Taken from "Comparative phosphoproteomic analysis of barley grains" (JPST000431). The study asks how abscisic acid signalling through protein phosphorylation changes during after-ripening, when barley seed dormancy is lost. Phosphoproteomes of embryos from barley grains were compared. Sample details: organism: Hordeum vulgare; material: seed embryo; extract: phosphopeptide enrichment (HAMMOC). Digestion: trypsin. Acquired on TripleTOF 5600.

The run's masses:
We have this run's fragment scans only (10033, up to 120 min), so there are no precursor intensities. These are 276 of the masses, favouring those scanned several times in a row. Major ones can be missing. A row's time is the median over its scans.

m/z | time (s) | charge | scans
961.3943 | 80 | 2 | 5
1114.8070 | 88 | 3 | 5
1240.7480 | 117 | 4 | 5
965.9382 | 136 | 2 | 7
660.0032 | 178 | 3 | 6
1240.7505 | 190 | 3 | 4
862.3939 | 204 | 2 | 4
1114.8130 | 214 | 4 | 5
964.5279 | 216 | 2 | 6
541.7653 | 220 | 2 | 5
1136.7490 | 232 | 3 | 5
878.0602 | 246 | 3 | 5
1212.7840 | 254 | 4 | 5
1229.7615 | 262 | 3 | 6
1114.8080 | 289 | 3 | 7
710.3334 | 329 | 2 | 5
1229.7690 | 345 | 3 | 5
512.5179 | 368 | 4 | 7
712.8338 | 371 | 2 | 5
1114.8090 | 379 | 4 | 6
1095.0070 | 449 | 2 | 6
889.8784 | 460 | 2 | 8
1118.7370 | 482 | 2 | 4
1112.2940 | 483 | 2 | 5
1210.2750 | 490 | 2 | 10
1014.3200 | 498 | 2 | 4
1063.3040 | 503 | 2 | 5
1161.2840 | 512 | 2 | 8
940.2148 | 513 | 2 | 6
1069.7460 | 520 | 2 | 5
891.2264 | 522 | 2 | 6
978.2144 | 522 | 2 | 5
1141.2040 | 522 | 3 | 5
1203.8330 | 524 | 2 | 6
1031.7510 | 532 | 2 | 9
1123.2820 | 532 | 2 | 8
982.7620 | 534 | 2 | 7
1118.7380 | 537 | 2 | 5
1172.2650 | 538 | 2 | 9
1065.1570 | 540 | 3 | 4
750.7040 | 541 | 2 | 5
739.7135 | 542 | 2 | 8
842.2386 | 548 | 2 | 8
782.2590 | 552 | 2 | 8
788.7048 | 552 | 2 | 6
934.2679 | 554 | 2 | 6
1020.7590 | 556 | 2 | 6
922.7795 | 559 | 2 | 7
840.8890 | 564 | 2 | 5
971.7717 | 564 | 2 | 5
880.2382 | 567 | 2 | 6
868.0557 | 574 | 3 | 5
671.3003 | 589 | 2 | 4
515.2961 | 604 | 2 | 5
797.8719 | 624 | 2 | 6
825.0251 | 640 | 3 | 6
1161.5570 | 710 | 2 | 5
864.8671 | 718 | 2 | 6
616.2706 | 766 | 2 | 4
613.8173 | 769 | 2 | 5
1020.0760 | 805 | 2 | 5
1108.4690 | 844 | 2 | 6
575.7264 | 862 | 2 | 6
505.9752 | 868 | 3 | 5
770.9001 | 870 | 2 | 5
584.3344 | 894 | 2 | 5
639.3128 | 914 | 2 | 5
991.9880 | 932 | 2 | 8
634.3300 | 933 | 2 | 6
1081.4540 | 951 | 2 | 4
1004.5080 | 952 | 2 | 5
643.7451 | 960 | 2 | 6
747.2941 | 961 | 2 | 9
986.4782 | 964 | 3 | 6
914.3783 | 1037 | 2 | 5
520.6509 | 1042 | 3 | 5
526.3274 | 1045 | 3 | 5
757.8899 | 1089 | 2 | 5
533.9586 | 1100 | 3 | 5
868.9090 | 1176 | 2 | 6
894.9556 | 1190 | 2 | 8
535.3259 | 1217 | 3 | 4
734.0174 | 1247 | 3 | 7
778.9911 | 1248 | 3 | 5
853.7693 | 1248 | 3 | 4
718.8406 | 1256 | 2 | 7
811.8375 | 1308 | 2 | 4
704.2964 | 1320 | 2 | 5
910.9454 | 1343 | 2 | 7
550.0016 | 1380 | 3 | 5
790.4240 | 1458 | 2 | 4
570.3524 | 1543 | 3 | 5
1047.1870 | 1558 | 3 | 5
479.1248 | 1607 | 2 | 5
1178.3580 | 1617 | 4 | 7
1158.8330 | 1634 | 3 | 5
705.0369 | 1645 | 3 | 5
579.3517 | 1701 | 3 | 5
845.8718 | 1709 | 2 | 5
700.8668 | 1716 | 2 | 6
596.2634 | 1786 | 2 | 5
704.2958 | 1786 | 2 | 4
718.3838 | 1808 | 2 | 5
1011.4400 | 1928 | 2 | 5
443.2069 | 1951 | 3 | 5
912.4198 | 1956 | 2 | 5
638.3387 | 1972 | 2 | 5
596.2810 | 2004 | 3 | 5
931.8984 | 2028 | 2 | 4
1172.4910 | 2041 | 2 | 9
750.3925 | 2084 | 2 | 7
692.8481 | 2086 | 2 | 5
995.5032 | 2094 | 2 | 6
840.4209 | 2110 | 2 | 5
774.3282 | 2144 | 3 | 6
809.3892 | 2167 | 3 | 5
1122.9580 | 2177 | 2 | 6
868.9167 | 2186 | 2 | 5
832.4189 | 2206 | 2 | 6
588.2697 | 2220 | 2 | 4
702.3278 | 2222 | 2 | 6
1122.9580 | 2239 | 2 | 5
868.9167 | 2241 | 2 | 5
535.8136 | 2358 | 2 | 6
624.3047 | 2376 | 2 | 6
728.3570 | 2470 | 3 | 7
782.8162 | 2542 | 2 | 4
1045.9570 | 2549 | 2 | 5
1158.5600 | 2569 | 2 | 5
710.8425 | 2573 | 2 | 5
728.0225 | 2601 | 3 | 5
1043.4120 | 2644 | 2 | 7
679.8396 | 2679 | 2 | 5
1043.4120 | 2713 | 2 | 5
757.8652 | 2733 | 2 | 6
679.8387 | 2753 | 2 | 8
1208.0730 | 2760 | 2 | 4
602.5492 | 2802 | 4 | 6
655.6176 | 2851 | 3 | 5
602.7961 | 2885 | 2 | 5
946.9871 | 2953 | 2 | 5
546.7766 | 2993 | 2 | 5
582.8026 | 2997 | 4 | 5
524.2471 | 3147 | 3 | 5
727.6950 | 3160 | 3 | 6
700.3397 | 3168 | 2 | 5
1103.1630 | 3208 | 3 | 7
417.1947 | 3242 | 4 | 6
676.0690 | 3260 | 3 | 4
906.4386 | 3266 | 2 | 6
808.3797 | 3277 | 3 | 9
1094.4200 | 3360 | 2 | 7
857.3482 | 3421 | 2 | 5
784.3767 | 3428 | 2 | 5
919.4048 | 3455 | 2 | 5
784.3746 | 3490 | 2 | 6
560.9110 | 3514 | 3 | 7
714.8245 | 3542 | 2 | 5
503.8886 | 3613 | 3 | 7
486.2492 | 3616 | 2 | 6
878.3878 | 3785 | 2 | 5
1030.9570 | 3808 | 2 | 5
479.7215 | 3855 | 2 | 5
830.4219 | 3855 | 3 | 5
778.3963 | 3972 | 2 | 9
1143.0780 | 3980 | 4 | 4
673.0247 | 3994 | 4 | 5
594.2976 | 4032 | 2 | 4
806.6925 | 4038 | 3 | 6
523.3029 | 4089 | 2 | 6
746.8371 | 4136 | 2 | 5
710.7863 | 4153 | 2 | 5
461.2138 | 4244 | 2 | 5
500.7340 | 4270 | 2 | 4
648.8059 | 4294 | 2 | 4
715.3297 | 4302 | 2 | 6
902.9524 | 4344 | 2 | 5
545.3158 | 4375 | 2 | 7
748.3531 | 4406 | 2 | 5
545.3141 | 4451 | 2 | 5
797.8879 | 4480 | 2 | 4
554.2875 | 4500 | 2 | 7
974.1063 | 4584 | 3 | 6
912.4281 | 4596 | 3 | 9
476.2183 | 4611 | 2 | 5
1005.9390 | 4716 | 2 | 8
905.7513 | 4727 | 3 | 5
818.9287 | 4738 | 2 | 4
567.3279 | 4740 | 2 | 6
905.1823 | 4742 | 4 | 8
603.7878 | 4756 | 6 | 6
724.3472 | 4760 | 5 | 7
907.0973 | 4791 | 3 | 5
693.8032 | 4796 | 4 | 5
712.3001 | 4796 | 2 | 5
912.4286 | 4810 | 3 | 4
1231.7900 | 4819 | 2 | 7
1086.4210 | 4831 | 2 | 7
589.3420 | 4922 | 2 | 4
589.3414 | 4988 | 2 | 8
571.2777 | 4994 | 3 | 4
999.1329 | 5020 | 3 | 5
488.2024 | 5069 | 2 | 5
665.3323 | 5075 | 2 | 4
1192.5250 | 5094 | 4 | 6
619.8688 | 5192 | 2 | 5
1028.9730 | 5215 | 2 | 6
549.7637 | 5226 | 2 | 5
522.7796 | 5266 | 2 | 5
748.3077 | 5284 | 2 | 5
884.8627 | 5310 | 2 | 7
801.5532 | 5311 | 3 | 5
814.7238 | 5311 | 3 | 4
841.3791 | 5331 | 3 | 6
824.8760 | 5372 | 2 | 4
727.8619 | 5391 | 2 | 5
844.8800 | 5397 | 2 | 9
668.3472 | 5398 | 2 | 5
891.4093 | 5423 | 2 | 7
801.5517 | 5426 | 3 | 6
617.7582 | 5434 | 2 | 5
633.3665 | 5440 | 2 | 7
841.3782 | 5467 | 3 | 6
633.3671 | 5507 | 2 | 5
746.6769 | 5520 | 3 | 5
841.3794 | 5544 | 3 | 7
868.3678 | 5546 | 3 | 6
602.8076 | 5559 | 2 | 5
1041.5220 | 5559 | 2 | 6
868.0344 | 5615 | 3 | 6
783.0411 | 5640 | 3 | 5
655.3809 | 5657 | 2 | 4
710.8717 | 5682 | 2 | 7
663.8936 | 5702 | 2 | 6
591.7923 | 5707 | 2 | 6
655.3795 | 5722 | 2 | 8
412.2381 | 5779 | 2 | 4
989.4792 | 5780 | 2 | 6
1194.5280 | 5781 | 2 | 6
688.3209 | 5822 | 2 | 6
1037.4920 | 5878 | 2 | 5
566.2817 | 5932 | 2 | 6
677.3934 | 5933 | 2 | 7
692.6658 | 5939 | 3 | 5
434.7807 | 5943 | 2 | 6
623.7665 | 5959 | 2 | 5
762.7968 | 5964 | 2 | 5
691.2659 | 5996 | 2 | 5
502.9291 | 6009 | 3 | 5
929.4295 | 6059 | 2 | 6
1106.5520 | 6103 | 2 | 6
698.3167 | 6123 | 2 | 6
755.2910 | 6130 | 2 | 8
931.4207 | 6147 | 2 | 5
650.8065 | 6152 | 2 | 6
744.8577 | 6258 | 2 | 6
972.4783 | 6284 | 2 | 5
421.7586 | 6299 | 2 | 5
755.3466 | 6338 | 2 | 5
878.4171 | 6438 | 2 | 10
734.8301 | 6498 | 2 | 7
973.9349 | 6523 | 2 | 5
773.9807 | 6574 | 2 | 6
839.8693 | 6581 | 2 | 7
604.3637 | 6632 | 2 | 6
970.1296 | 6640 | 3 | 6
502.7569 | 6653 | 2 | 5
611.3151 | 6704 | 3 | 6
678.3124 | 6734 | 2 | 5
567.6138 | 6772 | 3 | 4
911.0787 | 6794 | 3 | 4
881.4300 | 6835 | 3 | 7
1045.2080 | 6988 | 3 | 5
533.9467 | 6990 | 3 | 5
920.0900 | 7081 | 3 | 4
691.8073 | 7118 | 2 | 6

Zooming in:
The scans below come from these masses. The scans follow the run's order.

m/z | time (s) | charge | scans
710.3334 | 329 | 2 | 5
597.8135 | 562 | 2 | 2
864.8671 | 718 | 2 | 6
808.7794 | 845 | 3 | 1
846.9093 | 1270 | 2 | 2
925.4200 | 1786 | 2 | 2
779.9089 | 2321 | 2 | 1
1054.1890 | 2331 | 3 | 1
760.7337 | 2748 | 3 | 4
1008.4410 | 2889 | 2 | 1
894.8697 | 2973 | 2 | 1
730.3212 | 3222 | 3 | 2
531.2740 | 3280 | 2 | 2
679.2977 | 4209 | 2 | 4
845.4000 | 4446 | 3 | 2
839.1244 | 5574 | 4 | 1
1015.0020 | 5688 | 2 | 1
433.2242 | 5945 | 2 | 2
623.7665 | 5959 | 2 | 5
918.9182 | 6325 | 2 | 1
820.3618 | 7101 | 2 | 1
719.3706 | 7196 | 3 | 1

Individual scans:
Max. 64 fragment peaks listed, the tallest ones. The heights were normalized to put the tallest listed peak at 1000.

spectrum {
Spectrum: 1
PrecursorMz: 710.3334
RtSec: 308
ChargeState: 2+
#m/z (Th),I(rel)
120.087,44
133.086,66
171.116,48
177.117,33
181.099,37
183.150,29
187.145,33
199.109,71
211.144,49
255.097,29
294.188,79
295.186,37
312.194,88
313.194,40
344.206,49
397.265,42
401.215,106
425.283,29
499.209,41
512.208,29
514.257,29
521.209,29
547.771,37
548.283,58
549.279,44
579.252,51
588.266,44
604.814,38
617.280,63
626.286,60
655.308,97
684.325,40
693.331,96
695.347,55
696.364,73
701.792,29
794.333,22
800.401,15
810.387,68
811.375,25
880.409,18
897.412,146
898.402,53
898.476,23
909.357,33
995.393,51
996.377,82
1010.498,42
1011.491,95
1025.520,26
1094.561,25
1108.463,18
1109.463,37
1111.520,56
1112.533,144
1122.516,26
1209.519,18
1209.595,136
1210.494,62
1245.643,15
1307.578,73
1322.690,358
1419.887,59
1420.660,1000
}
Sequence: LPTLSDFFGGS(+79.97)AK
Estimated probability: 95%
Also possible: none found
Fragment annotation: 897.412 y(9)-H3PO4, 401.215 y(5)-H3PO4, 312.194 b(3), 810.387 y(8)-H3PO4, 548.283 y(6)-H3PO4, 1111.520 y(11)-H3PO4, 695.347 y(7)-H3PO4, 995.393 y(9), 211.144 b(2), 1010.498 y(10)-H3PO4, 425.283 b(4), 183.150 a(2), 1209.519 y(11), 1108.463 y(10)

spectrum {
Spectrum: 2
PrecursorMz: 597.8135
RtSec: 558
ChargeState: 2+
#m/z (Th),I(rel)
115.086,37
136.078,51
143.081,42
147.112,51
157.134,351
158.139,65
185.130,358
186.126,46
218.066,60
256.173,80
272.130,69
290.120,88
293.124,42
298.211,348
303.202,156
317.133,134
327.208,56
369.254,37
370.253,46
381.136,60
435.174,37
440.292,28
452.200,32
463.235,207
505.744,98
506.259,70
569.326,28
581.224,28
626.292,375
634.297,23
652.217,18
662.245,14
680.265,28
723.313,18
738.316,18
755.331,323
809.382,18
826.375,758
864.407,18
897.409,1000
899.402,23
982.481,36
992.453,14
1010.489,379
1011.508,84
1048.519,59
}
Sequence: ALIAAEYC(+57.02)GVK
Estimated probability: 99%
Also possible: none found
Fragment annotation: 897.409 y(8), 826.375 y(7), 1010.489 y(9), 626.292 y(5), 185.130 b(2), 157.134 a(2), 298.211 b(3), 755.331 y(6), 463.235 y(4), 303.202 y(3), 505.744 y(9)++, 158.139 a(2) 13C, 1048.519 b(10), 147.112 y(1), 136.078 Imm-Y, 143.081 int(AA), 115.086 int(AA-CO), 369.254 b(4), 440.292 b(5), 569.326 b(6), 738.316 y(6)-NH3

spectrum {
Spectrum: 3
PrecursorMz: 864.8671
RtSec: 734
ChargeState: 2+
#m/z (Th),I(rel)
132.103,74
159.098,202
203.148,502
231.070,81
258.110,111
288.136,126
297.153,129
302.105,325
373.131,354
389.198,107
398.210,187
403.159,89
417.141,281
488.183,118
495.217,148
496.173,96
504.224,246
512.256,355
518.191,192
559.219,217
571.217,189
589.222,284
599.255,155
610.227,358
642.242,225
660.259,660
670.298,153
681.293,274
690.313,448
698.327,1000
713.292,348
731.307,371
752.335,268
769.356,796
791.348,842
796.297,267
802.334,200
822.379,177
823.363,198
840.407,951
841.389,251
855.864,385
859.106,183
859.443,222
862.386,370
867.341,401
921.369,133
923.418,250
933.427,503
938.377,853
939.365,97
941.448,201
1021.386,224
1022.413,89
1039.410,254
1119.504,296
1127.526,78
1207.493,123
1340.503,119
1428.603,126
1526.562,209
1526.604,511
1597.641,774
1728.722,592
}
Sequence: VGS(+79.97)ATNWAATWDDAAI
Estimated probability: 75%
Also possible: VGSAT(+79.97)NWAATWDDAAI (prob. 25%)
Same sequence; the site is what is uncertain.
Fragment annotation for the leading candidate: 698.327 b(7)-H3PO4, 840.407 b(9)-H3PO4, 938.377 b(9), 791.348 y(7), 769.356 b(8)-H3PO4, 1597.641 b(15), 1728.722 parent, 1526.604 b(14), 933.427 y(9), 690.313 y(6), 867.341 b(8), 855.864 parent-H2O++, 862.386 y(8), 610.227 b(6), 512.256 b(6)-H3PO4, 373.131 int(DDAA), 1119.504 y(10), 417.141 int(WDD), 796.297 b(7), 1039.410 b(10), 504.224 y(5), 941.448 b(10)-H3PO4, 398.210 b(5)-H3PO4, 297.153 b(4)-H3PO4, 1428.603 b(14)-H3PO4, 1207.493 b(11)-H2O, 1340.503 b(12), 389.198 y(4), 496.173 b(5), 403.159 int(TWD), 1022.413 b(10)-NH3, 1127.526 b(11)-H3PO4, 132.103 y(1)

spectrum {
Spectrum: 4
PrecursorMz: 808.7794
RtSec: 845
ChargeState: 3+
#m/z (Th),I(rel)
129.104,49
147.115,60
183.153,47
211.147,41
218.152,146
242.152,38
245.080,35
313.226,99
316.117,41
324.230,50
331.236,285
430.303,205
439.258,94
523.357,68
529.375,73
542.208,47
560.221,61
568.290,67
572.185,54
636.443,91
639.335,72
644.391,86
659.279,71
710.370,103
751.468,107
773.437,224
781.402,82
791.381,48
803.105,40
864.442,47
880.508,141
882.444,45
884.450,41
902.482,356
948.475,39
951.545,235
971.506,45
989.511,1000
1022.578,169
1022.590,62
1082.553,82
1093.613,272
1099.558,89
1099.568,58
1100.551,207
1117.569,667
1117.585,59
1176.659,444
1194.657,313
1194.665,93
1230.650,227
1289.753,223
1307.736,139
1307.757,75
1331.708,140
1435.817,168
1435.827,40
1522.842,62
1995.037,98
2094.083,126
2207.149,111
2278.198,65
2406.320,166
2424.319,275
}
Sequence: KLAPILDEAAATLQSEEDVVIAK
Estimated probability: 99%
Also possible: none found
Fragment annotation: 989.511 y(9), 1117.569 y(10), 1176.659 b(12)-H2O, 902.482 y(8), 331.236 y(3), 2424.319 parent, 1093.613 b(11), 951.545 b(9), 1230.650 y(11), 773.437 y(7), 1289.753 b(13)-H2O, 1100.551 y(10)-NH3, 430.303 y(4), 1435.817 b(14), 218.152 y(2), 880.508 b(8), 1331.708 y(12), 2094.083 b(20), 2207.149 b(21), 751.468 b(7), 313.226 b(3), 1995.037 b(19), 1194.665 b(12), 636.443 b(6), 1099.558 y(10)-H2O, 644.391 y(6), 1307.757 b(13), 529.375 y(5), 639.335 int(PILDEA), 523.357 b(5), 2278.198 b(22), 1022.590 b(10), 1522.842 b(15), 147.115 y(1), 129.104 y(1)-H2O, 882.444 b(17)-NH3++, 971.506 y(9)-H2O, 803.105 parent-NH3+++, 948.475 b(18)++

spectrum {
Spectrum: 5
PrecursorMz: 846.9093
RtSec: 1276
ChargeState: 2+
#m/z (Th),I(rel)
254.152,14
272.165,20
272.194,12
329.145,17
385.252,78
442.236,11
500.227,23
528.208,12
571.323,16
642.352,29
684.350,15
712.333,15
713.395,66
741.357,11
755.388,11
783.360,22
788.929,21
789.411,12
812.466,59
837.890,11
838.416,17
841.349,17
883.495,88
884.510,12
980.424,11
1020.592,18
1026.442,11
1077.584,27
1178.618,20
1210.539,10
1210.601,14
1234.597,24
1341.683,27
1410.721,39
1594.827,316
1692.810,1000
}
Sequence: LAS(+79.97)YTGHAVAAADIPR
Estimated probability: 98%
Also possible: none found
Fragment annotation: 1692.810 parent, 883.495 y(9), 385.252 y(3), 713.395 y(7), 812.466 y(8), 1410.721 y(14)-H3PO4, 642.352 y(6), 1341.683 y(13), 1077.584 y(11), 1178.618 y(12), 329.145 int(AAAD), 571.323 y(5), 712.333 b(7)-H3PO4, 254.152 b(3)-H3PO4, 1210.601 b(13)-H3PO4, 980.424 b(9), 837.890 parent-H2O++

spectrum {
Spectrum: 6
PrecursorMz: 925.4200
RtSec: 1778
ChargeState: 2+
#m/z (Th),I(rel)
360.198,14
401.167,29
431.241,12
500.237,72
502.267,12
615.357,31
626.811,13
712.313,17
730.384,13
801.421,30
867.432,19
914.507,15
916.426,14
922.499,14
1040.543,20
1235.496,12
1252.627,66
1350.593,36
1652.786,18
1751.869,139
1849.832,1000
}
Sequence: VPSTDPDGS(+79.97)LADLAAGQR
Estimated probability: 99%
Also possible: none found
Fragment annotation: 1849.832 parent, 500.237 b(5), 1252.627 y(13)-H3PO4, 1350.593 y(13), 615.357 y(6), 801.421 y(8), 401.167 int(PSTD), 1040.543 y(11)-H3PO4, 1652.786 y(17)-H3PO4, 712.313 b(7), 914.507 y(9), 360.198 y(3), 916.426 parent-H2O++, 730.384 y(7), 626.811 y(13)-H3PO4++, 502.267 y(5), 1235.496 b(12), 431.241 y(4)

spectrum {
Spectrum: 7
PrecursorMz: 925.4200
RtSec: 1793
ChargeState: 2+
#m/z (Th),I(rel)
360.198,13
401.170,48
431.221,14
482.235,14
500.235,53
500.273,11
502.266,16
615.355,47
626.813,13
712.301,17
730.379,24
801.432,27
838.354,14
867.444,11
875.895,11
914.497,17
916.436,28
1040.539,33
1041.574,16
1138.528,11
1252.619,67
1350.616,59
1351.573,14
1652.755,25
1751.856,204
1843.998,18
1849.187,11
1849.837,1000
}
The same precursor as scan 6 and at about the same time. Shared peaks include that scan's b(7), y(3), y(5), y(6), y(7), y(8), y(9) and y(13).
Sequence: VPSTDPDGS(+79.97)LADLAAGQR
Estimated probability: 99%
Also possible: none found
Fragment annotation: 1849.837 parent, 1252.619 y(13)-H3PO4, 1350.616 y(13), 500.235 b(5), 615.355 y(6), 1040.539 y(11)-H3PO4, 801.432 y(8), 1652.755 y(17)-H3PO4, 730.379 y(7), 712.301 b(7), 914.497 y(9), 502.266 y(5), 838.354 b(9)-H3PO4, 360.198 y(3), 626.813 y(13)-H3PO4++, 1138.528 y(11), 875.895 y(17)++

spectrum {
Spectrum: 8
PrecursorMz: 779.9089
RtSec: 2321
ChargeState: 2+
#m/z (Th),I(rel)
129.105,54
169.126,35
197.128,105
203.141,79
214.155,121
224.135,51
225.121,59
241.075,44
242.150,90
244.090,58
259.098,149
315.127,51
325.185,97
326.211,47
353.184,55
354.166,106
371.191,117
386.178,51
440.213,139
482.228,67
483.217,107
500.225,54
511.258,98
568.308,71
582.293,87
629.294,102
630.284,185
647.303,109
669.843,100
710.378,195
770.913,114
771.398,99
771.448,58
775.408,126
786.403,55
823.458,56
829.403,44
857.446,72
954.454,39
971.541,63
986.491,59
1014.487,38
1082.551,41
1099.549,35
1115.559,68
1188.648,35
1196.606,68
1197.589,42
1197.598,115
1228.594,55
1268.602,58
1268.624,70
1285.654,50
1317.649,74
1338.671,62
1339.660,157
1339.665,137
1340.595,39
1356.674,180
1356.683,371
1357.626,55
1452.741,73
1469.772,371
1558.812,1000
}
Sequence: QLEEFKPVQDAAIA
Estimated probability: 99%
Also possible: none found
Fragment annotation: 1558.812 parent, 1469.772 b(13), 1356.683 b(12), 630.284 b(5)-NH3, 1339.660 b(12)-NH3, 440.213 int(PVQD), 775.408 b(6), 214.155 a(2), 371.191 b(3), 770.913 parent-H2O++, 647.303 b(5), 483.217 b(4)-NH3, 354.166 b(3)-NH3, 197.128 int(PV), 629.294 b(5)-H2O, 669.843 b(12)-H2O++, 771.398 parent-NH3++, 242.150 b(2), 582.293 int(PVQDAA), 203.141 y(2), 1317.649 y(12), 1452.741 b(13)-NH3, 1268.624 b(11)-NH3, 1196.606 b(10)-H2O, 482.228 b(4)-H2O, 1338.671 b(12)-H2O, 225.121 b(2)-NH3, 353.184 b(3)-H2O, 224.135 b(2)-H2O, 1285.654 b(11), 1197.589 b(10)-NH3, 1082.551 b(9)-NH3, 1188.648 y(11)

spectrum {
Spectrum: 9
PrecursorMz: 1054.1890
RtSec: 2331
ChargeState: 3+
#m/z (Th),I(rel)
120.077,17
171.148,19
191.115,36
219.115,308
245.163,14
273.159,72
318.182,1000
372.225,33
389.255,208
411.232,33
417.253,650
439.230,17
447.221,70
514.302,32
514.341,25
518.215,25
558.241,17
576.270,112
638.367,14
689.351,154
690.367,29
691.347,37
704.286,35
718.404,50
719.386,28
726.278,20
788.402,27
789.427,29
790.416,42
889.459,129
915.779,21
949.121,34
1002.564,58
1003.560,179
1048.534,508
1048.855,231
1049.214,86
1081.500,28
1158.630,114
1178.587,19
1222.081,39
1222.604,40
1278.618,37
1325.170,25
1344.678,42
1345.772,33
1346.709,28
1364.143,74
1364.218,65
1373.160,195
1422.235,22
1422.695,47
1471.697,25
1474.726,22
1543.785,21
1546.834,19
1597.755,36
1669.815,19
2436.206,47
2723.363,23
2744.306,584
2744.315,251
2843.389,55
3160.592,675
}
Sequence: AFVVPGFTDADGVGYVAQGEGVLTVIENGEK + a sodium ion in place of a proton (+21.982 Da) (site open)
Estimated probability: 40%
Also possible: none found
Fragment annotation: 318.182 b(3), 417.253 b(4), 2744.306 y(27), 219.115 b(2), 389.255 a(4), 689.351 y(6), 889.459 y(8), 1158.630 y(11), 576.270 y(5), 1364.143 y(27)-NH3++, 447.221 y(4), 1002.564 y(9), 2843.389 y(28), 718.404 b(7), 1344.678 y(13), 1222.081 y(24)++, 191.115 a(2), 514.302 b(5), 788.402 y(7), 1471.697 y(29)++, 1543.785 y(15), 558.241 y(5)-H2O

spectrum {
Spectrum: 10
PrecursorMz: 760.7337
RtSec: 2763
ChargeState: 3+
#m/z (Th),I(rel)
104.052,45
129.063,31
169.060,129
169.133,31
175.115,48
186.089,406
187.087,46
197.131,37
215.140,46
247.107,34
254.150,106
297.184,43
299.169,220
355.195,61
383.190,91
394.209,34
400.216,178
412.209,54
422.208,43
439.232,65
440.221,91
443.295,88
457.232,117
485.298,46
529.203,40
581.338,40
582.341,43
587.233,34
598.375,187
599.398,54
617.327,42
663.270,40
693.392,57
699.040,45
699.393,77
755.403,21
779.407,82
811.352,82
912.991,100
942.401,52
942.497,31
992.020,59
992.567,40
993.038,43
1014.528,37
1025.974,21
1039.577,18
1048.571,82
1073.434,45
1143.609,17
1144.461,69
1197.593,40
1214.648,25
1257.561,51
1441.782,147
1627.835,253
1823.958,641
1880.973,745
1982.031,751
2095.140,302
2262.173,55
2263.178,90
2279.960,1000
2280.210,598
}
Sequence: not identified

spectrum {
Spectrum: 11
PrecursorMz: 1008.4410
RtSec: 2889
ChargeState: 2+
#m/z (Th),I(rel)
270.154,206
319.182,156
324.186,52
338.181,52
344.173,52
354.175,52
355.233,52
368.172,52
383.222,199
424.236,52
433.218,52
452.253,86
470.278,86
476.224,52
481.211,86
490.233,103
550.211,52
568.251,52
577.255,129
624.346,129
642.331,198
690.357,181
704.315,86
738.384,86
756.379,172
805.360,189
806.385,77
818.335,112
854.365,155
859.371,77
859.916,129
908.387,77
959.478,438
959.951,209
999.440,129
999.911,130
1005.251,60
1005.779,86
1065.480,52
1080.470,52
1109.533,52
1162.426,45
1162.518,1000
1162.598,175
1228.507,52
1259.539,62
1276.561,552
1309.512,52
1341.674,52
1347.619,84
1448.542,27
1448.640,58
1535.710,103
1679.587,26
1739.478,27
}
Sequence: S(+79.97)LSLSTANPEMDISGNSGR
Estimated probability: 55%
Also possible: SLS(+79.97)LSTANPEMDISGNSGR (prob. 40%); SLSLS(+79.97)TANPEMDISGNSGR (prob. 5%)
Same sequence; the site is what is uncertain.
Fragment annotation for the leading candidate: 1162.518 y(11), 1276.561 y(12), 383.222 b(4)-H3PO4, 690.357 y(7), 756.379 b(8)-H3PO4, 854.365 b(8), 999.911 parent-NH3++, 999.440 parent-H2O++, 490.233 y(5), 1535.710 y(15), 481.211 b(4), 1347.619 y(13), 1259.539 y(12)-NH3, 1448.640 y(14), 433.218 y(4), 568.251 b(5), 1065.480 y(10), 1080.470 b(10), 1309.512 b(12)-NH3

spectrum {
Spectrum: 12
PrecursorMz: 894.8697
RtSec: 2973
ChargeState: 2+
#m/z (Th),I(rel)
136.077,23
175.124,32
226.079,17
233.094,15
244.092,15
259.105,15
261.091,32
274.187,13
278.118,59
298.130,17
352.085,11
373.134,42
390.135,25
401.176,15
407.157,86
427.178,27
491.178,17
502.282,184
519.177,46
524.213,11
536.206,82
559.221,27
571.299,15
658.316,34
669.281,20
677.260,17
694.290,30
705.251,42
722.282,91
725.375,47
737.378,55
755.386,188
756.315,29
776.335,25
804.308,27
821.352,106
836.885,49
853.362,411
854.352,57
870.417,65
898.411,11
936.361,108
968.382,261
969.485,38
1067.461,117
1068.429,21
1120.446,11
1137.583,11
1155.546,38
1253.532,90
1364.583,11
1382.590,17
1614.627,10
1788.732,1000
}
Sequence: YNEEWVDPSS(+79.97)PMVR
Estimated probability: 99%
Also possible: none found
Fragment annotation: 1788.732 parent, 853.362 y(7), 968.382 y(8), 755.386 y(7)-H3PO4, 502.282 y(4), 1067.461 y(9), 936.361 b(7), 821.352 b(6), 722.282 b(5), 1253.532 y(10), 407.157 b(3), 536.206 b(4), 870.417 y(8)-H3PO4, 278.118 b(2), 519.177 b(4)-NH3, 373.134 int(NEE), 705.251 b(5)-NH3, 969.485 y(9)-H3PO4, 1155.546 y(10)-H3PO4, 261.091 b(2)-NH3, 756.315 y(6), 804.308 b(6)-NH3, 427.178 y(7)++, 390.135 b(3)-NH3, 136.077 Imm-Y, 669.281 y(5), 1382.590 y(11), 571.299 y(5)-H3PO4, 244.092 int(NE), 274.187 y(2), 1364.583 y(11)-H2O, 1120.446 b(9), 1614.627 b(13)

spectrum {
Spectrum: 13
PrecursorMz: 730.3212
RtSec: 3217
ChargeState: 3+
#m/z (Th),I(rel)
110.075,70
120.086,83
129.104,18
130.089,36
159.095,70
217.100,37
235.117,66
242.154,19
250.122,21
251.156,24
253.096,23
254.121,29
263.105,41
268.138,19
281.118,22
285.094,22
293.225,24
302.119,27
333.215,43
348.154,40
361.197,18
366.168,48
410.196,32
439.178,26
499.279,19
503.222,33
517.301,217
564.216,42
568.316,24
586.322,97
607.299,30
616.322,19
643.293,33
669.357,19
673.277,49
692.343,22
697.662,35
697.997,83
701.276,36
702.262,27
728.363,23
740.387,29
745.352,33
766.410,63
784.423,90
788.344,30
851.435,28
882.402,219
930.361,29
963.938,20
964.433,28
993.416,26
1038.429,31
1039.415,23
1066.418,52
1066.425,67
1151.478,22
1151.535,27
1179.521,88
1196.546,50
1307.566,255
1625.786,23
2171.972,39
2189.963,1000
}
Sequence: FDWDHPMHLQPTS(+79.97)PSSVK
Estimated probability: 95%
Also possible: none found
Fragment annotation: 1307.566 b(10), 882.402 y(8), 517.301 y(5), 586.322 y(6)-H3PO4, 784.423 y(8)-H3PO4, 1179.521 b(9), 697.997 parent-H3PO4+++ 13C, 159.095 Imm-W, 1066.418 b(8), 673.277 a(5), 333.215 y(3), 564.216 b(4), 263.105 b(2), 701.276 b(5), 130.089 y(1)-NH3, 697.662 parent-H3PO4+++, 503.222 int(HPMH), 1038.429 a(8), 964.433 y(16)++ 13C, 439.178 int(WDH), 1625.786 y(14), 963.938 y(16)++, 129.104 y(1)-H2O

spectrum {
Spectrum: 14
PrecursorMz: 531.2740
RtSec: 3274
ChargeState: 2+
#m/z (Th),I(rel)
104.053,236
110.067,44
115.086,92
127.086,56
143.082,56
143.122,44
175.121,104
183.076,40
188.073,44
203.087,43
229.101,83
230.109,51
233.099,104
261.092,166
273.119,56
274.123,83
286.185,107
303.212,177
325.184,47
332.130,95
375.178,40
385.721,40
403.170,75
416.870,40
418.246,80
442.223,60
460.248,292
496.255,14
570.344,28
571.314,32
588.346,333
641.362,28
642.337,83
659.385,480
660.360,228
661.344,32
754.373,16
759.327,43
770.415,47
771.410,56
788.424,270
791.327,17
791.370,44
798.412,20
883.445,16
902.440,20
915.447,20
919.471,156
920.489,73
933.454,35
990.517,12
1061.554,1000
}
Sequence: AAMEAGIDRK
Estimated probability: 99%
Also possible: none found
Fragment annotation: 659.385 y(6), 588.346 y(5), 788.424 y(7), 104.053 Imm-M, 303.212 y(2), 261.092 int(ME), 919.471 y(8), 286.185 y(2)-NH3, 233.099 int(ME-CO), 332.130 int(AME), 115.086 a(2), 274.123 b(3), 418.246 y(3), 403.170 b(4), 143.082 b(2), 771.410 y(7)-NH3, 770.415 y(7)-H2O, 203.087 int(AM), 759.327 b(8), 571.314 y(5)-NH3, 641.362 y(6)-H2O, 570.344 y(5)-H2O, 902.440 y(8)-NH3, 915.447 b(9), 990.517 y(9)

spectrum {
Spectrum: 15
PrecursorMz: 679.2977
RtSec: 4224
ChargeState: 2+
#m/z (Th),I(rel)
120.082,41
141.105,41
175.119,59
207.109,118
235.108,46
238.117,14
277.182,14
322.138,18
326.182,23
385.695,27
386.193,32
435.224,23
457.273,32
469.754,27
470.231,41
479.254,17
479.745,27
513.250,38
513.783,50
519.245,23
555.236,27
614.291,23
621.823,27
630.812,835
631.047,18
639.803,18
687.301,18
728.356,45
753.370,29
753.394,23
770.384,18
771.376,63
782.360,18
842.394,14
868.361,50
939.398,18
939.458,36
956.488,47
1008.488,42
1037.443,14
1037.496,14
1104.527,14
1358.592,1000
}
Sequence: SFSPAPTDS(+79.97)GRR
Estimated probability: 85%
Also possible: none found
Fragment annotation: 207.109 a(2), 175.119 y(1), 868.361 y(7), 235.108 b(2), 120.082 Imm-F, 555.236 y(4), 385.695 y(7)-H3PO4++, 939.398 y(8), 322.138 b(3), 770.384 y(7)-H3PO4

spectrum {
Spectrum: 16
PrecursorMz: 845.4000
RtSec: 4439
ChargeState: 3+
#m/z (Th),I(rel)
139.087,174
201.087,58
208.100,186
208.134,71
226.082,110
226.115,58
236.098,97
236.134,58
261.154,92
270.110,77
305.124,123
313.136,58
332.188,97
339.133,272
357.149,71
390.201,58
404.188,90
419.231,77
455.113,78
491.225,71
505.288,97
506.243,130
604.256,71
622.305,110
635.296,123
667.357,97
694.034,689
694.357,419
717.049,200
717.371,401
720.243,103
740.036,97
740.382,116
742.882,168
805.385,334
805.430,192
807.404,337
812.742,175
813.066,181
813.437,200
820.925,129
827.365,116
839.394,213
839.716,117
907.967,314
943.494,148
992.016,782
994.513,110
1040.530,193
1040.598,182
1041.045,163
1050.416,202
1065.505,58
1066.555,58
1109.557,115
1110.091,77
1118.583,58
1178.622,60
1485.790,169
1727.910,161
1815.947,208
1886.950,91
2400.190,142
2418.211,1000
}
Sequence: (+42.01)-ASSS(+79.97)PPASSRPPGPFALGLESSANK
Estimated probability: 55%
Also possible: (+42.01)-ASS(+79.97)SPPASSRPPGPFALGLESSANK (prob. 35%); (+42.01)-AS(+79.97)SSPPASSRPPGPFALGLESSANK (prob. 10%)
Same sequence; the site is what is uncertain.
Fragment annotation for the leading candidate: 992.016 y(20)++, 694.357 y(14)++, 805.385 y(8), 907.967 y(18)++, 839.394 parent-H2O+++, 1050.416 b(10), 1040.530 y(21)++, 812.742 parent-H3PO4+++, 742.882 y(15)++, 1727.910 y(17), 943.494 y(19)++, 820.925 y(16)++, 635.296 y(6), 839.716 parent-NH3+++, 720.243 b(7), 332.188 y(3), 261.154 y(2), 455.113 b(4), 270.110 b(3)-H2O, 419.231 y(4), 201.087 b(2), 1118.583 y(11)-H2O

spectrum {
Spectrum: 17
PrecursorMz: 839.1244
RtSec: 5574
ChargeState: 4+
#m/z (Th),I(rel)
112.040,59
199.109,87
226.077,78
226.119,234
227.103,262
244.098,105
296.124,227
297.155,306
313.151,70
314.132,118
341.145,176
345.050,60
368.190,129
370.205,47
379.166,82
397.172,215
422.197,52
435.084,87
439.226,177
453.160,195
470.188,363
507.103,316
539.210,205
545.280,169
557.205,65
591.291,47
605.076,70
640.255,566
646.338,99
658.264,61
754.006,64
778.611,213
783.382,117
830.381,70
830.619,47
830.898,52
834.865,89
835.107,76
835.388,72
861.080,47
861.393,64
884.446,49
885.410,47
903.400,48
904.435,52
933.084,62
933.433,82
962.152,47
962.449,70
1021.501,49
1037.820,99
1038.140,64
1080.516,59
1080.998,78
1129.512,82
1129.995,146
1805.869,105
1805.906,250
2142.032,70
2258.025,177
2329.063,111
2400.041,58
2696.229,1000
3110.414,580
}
Sequence: (+42.01)-SNPESTPQAAAPSTS(+79.97)PPSHAGHTHTHTPLC(+57.02)R
Estimated probability: 65%
Also possible: (+42.01)-SNPESTPQAAAPS(+79.97)TSPPSHAGHTHTHTPLC(+57.02)R (prob. 10%); (+42.01)-SNPESTPQAAAPST(+79.97)SPPSHAGHTHTHTPLC(+57.02)R (prob. 10%)
Same sequence; the site is what is uncertain.
Fragment annotation for the leading candidate: 2696.229 y(25), 3110.414 y(29), 640.255 b(6)-H2O, 470.188 b(4), 297.155 int(PQA), 227.103 int(PE), 226.119 int(PQ), 539.210 b(5)-H2O, 453.160 b(4)-NH3, 2258.025 y(20), 341.145 b(3), 545.280 y(4), 783.382 y(6), 2329.063 y(21), 244.098 b(2), 1805.869 y(16), 646.338 y(5), 834.865 parent-NH3++++, 199.109 int(TP), 1129.512 y(20)++, 313.151 a(3), 933.084 y(26)+++, 658.264 b(6), 1080.516 y(20)-H3PO4++, 2400.041 y(22), 1021.501 y(8), 884.446 y(7), 903.400 b(26)+++

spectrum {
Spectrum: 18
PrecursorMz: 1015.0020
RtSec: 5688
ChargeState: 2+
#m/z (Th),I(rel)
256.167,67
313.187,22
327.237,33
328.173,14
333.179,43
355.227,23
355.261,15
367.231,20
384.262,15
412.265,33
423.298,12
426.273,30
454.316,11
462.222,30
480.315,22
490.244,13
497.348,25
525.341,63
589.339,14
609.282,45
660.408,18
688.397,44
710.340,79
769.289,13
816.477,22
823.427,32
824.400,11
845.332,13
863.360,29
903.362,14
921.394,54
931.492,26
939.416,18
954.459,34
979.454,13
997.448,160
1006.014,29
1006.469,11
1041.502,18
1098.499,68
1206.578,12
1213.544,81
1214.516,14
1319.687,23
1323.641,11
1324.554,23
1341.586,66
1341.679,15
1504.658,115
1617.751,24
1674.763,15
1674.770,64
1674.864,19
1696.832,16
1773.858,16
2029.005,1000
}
Sequence: AALVGLYQDGSMLTFEGEK
Estimated probability: 99%
Also possible: none found
Fragment annotation: 2029.005 parent, 1504.658 y(13), 1213.544 y(11), 710.340 y(6), 1098.499 y(10), 256.167 b(3), 1341.586 y(12), 1674.770 y(15), 525.341 b(6), 609.282 y(5), 688.397 b(7), 333.179 y(3), 954.459 y(8), 823.427 y(7), 462.222 y(4), 1006.014 parent-H2O++, 931.492 b(9), 497.348 a(6), 1617.751 y(14), 1324.554 y(12)-NH3, 1319.687 b(13), 816.477 b(8), 660.408 a(7), 1041.502 y(9), 1773.858 y(16), 1696.832 b(16), 1206.578 b(12), 1006.469 parent-NH3++

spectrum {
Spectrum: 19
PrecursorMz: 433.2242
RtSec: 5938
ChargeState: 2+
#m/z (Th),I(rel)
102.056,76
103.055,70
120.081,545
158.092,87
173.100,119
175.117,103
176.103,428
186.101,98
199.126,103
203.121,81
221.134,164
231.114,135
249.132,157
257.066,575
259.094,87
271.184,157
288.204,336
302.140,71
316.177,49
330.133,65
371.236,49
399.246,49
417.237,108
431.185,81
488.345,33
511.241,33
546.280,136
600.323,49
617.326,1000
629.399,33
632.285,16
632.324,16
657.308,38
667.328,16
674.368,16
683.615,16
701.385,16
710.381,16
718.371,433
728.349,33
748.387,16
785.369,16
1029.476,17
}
Sequence: FTAEELR
Estimated probability: 99%
Also possible: none found
Fragment annotation: 617.326 y(5), 120.081 Imm-F, 718.371 y(6), 288.204 y(2), 546.280 y(4), 231.114 b(2)-H2O, 417.237 y(3), 175.117 y(1), 158.092 y(1)-NH3, 431.185 b(4)-H2O, 102.056 Imm-E

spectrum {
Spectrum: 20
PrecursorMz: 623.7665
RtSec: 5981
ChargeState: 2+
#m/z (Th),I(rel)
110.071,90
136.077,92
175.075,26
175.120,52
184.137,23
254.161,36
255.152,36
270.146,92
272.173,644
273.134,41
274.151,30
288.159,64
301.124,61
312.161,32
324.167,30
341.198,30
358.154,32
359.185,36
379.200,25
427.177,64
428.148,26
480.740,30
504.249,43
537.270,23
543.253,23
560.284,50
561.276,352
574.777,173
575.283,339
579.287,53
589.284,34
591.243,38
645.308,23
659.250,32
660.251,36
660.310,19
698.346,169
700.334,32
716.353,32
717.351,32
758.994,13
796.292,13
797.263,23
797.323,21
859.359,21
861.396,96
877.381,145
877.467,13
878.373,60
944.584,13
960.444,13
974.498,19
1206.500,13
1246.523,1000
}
Sequence: SSLYHGYS(+79.97)PR
Estimated probability: 99%
Also possible: none found
Fragment annotation: 272.173 y(2), 561.276 y(5)-H3PO4, 574.777 parent-H3PO4++, 698.346 y(6)-H3PO4, 877.381 b(8)-H3PO4, 861.396 y(7)-H3PO4, 136.077 Imm-Y, 270.146 b(3)-H2O, 110.071 Imm-H, 288.159 b(3), 175.120 y(1), 504.249 y(4)-H3PO4, 254.161 y(2)-H2O, 255.152 y(2)-NH3, 358.154 int(YHG), 659.250 y(5), 341.198 y(3)-H3PO4, 175.075 b(2), 645.308 b(6), 974.498 y(8)-H3PO4

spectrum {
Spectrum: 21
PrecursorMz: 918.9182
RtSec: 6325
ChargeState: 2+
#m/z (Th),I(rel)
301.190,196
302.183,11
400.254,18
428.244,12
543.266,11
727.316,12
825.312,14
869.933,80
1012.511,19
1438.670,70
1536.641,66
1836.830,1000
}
Sequence: KAEVDS(+79.97)DPESGELVPGK
Estimated probability: 90%
Also possible: none found
Fragment annotation: 1836.830 parent, 301.190 y(3), 869.933 parent-H3PO4++, 1438.670 b(14)-H3PO4, 1536.641 b(14), 400.254 y(4), 825.312 b(7), 727.316 b(7)-H3PO4, 428.244 b(4)

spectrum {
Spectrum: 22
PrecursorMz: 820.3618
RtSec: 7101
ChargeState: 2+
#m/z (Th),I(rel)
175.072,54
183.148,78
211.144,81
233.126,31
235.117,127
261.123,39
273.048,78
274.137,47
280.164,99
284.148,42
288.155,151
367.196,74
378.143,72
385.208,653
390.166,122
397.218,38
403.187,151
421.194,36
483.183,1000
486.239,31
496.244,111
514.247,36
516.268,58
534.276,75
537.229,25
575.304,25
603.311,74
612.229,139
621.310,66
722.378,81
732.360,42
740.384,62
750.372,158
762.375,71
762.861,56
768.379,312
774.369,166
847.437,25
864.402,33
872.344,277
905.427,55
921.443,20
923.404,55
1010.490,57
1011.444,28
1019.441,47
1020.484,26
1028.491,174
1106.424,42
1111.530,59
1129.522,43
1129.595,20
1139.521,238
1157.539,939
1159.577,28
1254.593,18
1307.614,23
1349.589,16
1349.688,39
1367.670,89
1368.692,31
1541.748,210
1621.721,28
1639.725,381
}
Sequence: HPWLSFPYEPISS(+79.97)
Estimated probability: 50%
Also possible: HPWLSFPYEPIS(+79.97)S (prob. 50%)
Same sequence; the site is what is uncertain.
Fragment annotation for the leading candidate: 483.183 y(4), 1157.539 b(9), 385.208 y(4)-H3PO4, 768.379 b(6), 872.344 y(7), 1139.521 b(9)-H2O, 1028.491 b(8), 774.369 y(7)-H3PO4, 750.372 b(6)-H2O, 288.155 y(3)-H3PO4, 403.187 b(3)-H2O, 612.229 y(5), 235.117 b(2), 390.166 int(PYE), 1367.670 b(11), 211.144 int(PI), 273.048 y(2), 183.148 int(PI-CO), 534.276 b(4), 603.311 b(5)-H2O, 621.310 b(5), 740.384 a(6), 516.268 b(4)-H2O, 1010.490 b(8)-H2O, 175.072 y(2)-H3PO4, 1106.424 y(9), 261.123 int(PY), 1349.688 b(11)-H2O, 397.218 int(PWL), 421.194 b(3), 514.247 y(5)-H3PO4, 233.126 int(PY-CO), 537.229 int(FPYE), 847.437 b(7)-H2O, 1307.614 y(11)-H3PO4, 921.443 y(8)-H3PO4, 1254.593 b(10)

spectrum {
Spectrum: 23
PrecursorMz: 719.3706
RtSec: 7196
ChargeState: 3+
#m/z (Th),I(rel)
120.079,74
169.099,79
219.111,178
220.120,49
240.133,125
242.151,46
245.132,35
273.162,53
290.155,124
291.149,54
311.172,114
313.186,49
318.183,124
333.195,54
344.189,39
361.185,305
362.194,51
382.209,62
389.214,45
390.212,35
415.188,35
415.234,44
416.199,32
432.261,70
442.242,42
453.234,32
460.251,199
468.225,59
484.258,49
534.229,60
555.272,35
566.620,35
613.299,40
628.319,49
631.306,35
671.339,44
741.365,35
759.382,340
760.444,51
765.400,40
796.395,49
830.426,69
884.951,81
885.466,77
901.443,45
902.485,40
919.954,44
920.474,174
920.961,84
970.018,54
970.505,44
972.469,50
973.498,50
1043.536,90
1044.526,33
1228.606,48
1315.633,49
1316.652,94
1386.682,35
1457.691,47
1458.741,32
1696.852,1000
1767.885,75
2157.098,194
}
Sequence: FAVAAPAAAASGGAAAAAPKEEEK
Estimated probability: 90%
Also possible: none found
Fragment annotation: 1696.852 y(19), 759.382 y(6), 460.251 b(5), 219.111 b(2), 240.133 int(AAP), 318.183 b(3), 1043.536 y(10), 1767.885 y(20), 120.079 Imm-F, 432.261 a(5), 830.426 y(7), 382.209 int(PAAAA), 534.229 y(4), 313.186 int(AVAA), 1315.633 y(14), 1228.606 y(13), 1457.691 y(16), 242.151 int(AVA), 389.214 b(4), 901.443 y(8), 919.954 y(21)++, 442.242 b(5)-H2O, 1386.682 y(15), 741.365 y(6)-H2O

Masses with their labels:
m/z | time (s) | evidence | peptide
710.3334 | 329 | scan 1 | LPTLSDFFGGS(+79.97)AK
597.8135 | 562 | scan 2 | ALIAAEYC(+57.02)GVK
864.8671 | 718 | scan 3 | VGS(+79.97)ATNWAATWDDAAI (site uncertain)
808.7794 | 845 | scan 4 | KLAPILDEAAATLQSEEDVVIAK
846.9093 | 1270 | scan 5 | LAS(+79.97)YTGHAVAAADIPR
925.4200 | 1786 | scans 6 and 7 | VPSTDPDGS(+79.97)LADLAAGQR
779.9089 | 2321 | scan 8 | QLEEFKPVQDAAIA
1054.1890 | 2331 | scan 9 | AFVVPGFTDADGVGYVAQGEGVLTVIENGEK, carrying a sodium ion in place of a proton (+21.982 Da) at an undetermined site (only a guess)
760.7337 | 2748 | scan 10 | unlabelled
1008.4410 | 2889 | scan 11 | S(+79.97)LSLSTANPEMDISGNSGR (site uncertain)
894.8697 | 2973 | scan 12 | YNEEWVDPSS(+79.97)PMVR
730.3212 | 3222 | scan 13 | FDWDHPMHLQPTS(+79.97)PSSVK
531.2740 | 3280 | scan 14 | AAMEAGIDRK
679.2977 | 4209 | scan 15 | SFSPAPTDS(+79.97)GRR
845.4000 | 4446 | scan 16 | (+42.01)-ASSS(+79.97)PPASSRPPGPFALGLESSANK (site uncertain)
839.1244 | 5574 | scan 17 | (+42.01)-SNPESTPQAAAPSTS(+79.97)PPSHAGHTHTHTPLC(+57.02)R (site uncertain)
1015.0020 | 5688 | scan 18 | AALVGLYQDGSMLTFEGEK
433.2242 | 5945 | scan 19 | FTAEELR
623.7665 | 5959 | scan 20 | SSLYHGYS(+79.97)PR
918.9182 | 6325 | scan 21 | KAEVDS(+79.97)DPESGELVPGK
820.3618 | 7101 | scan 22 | HPWLSFPYEPISS(+79.97) (site uncertain)
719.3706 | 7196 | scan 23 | FAVAAPAAAASGGAAAAAPKEEEK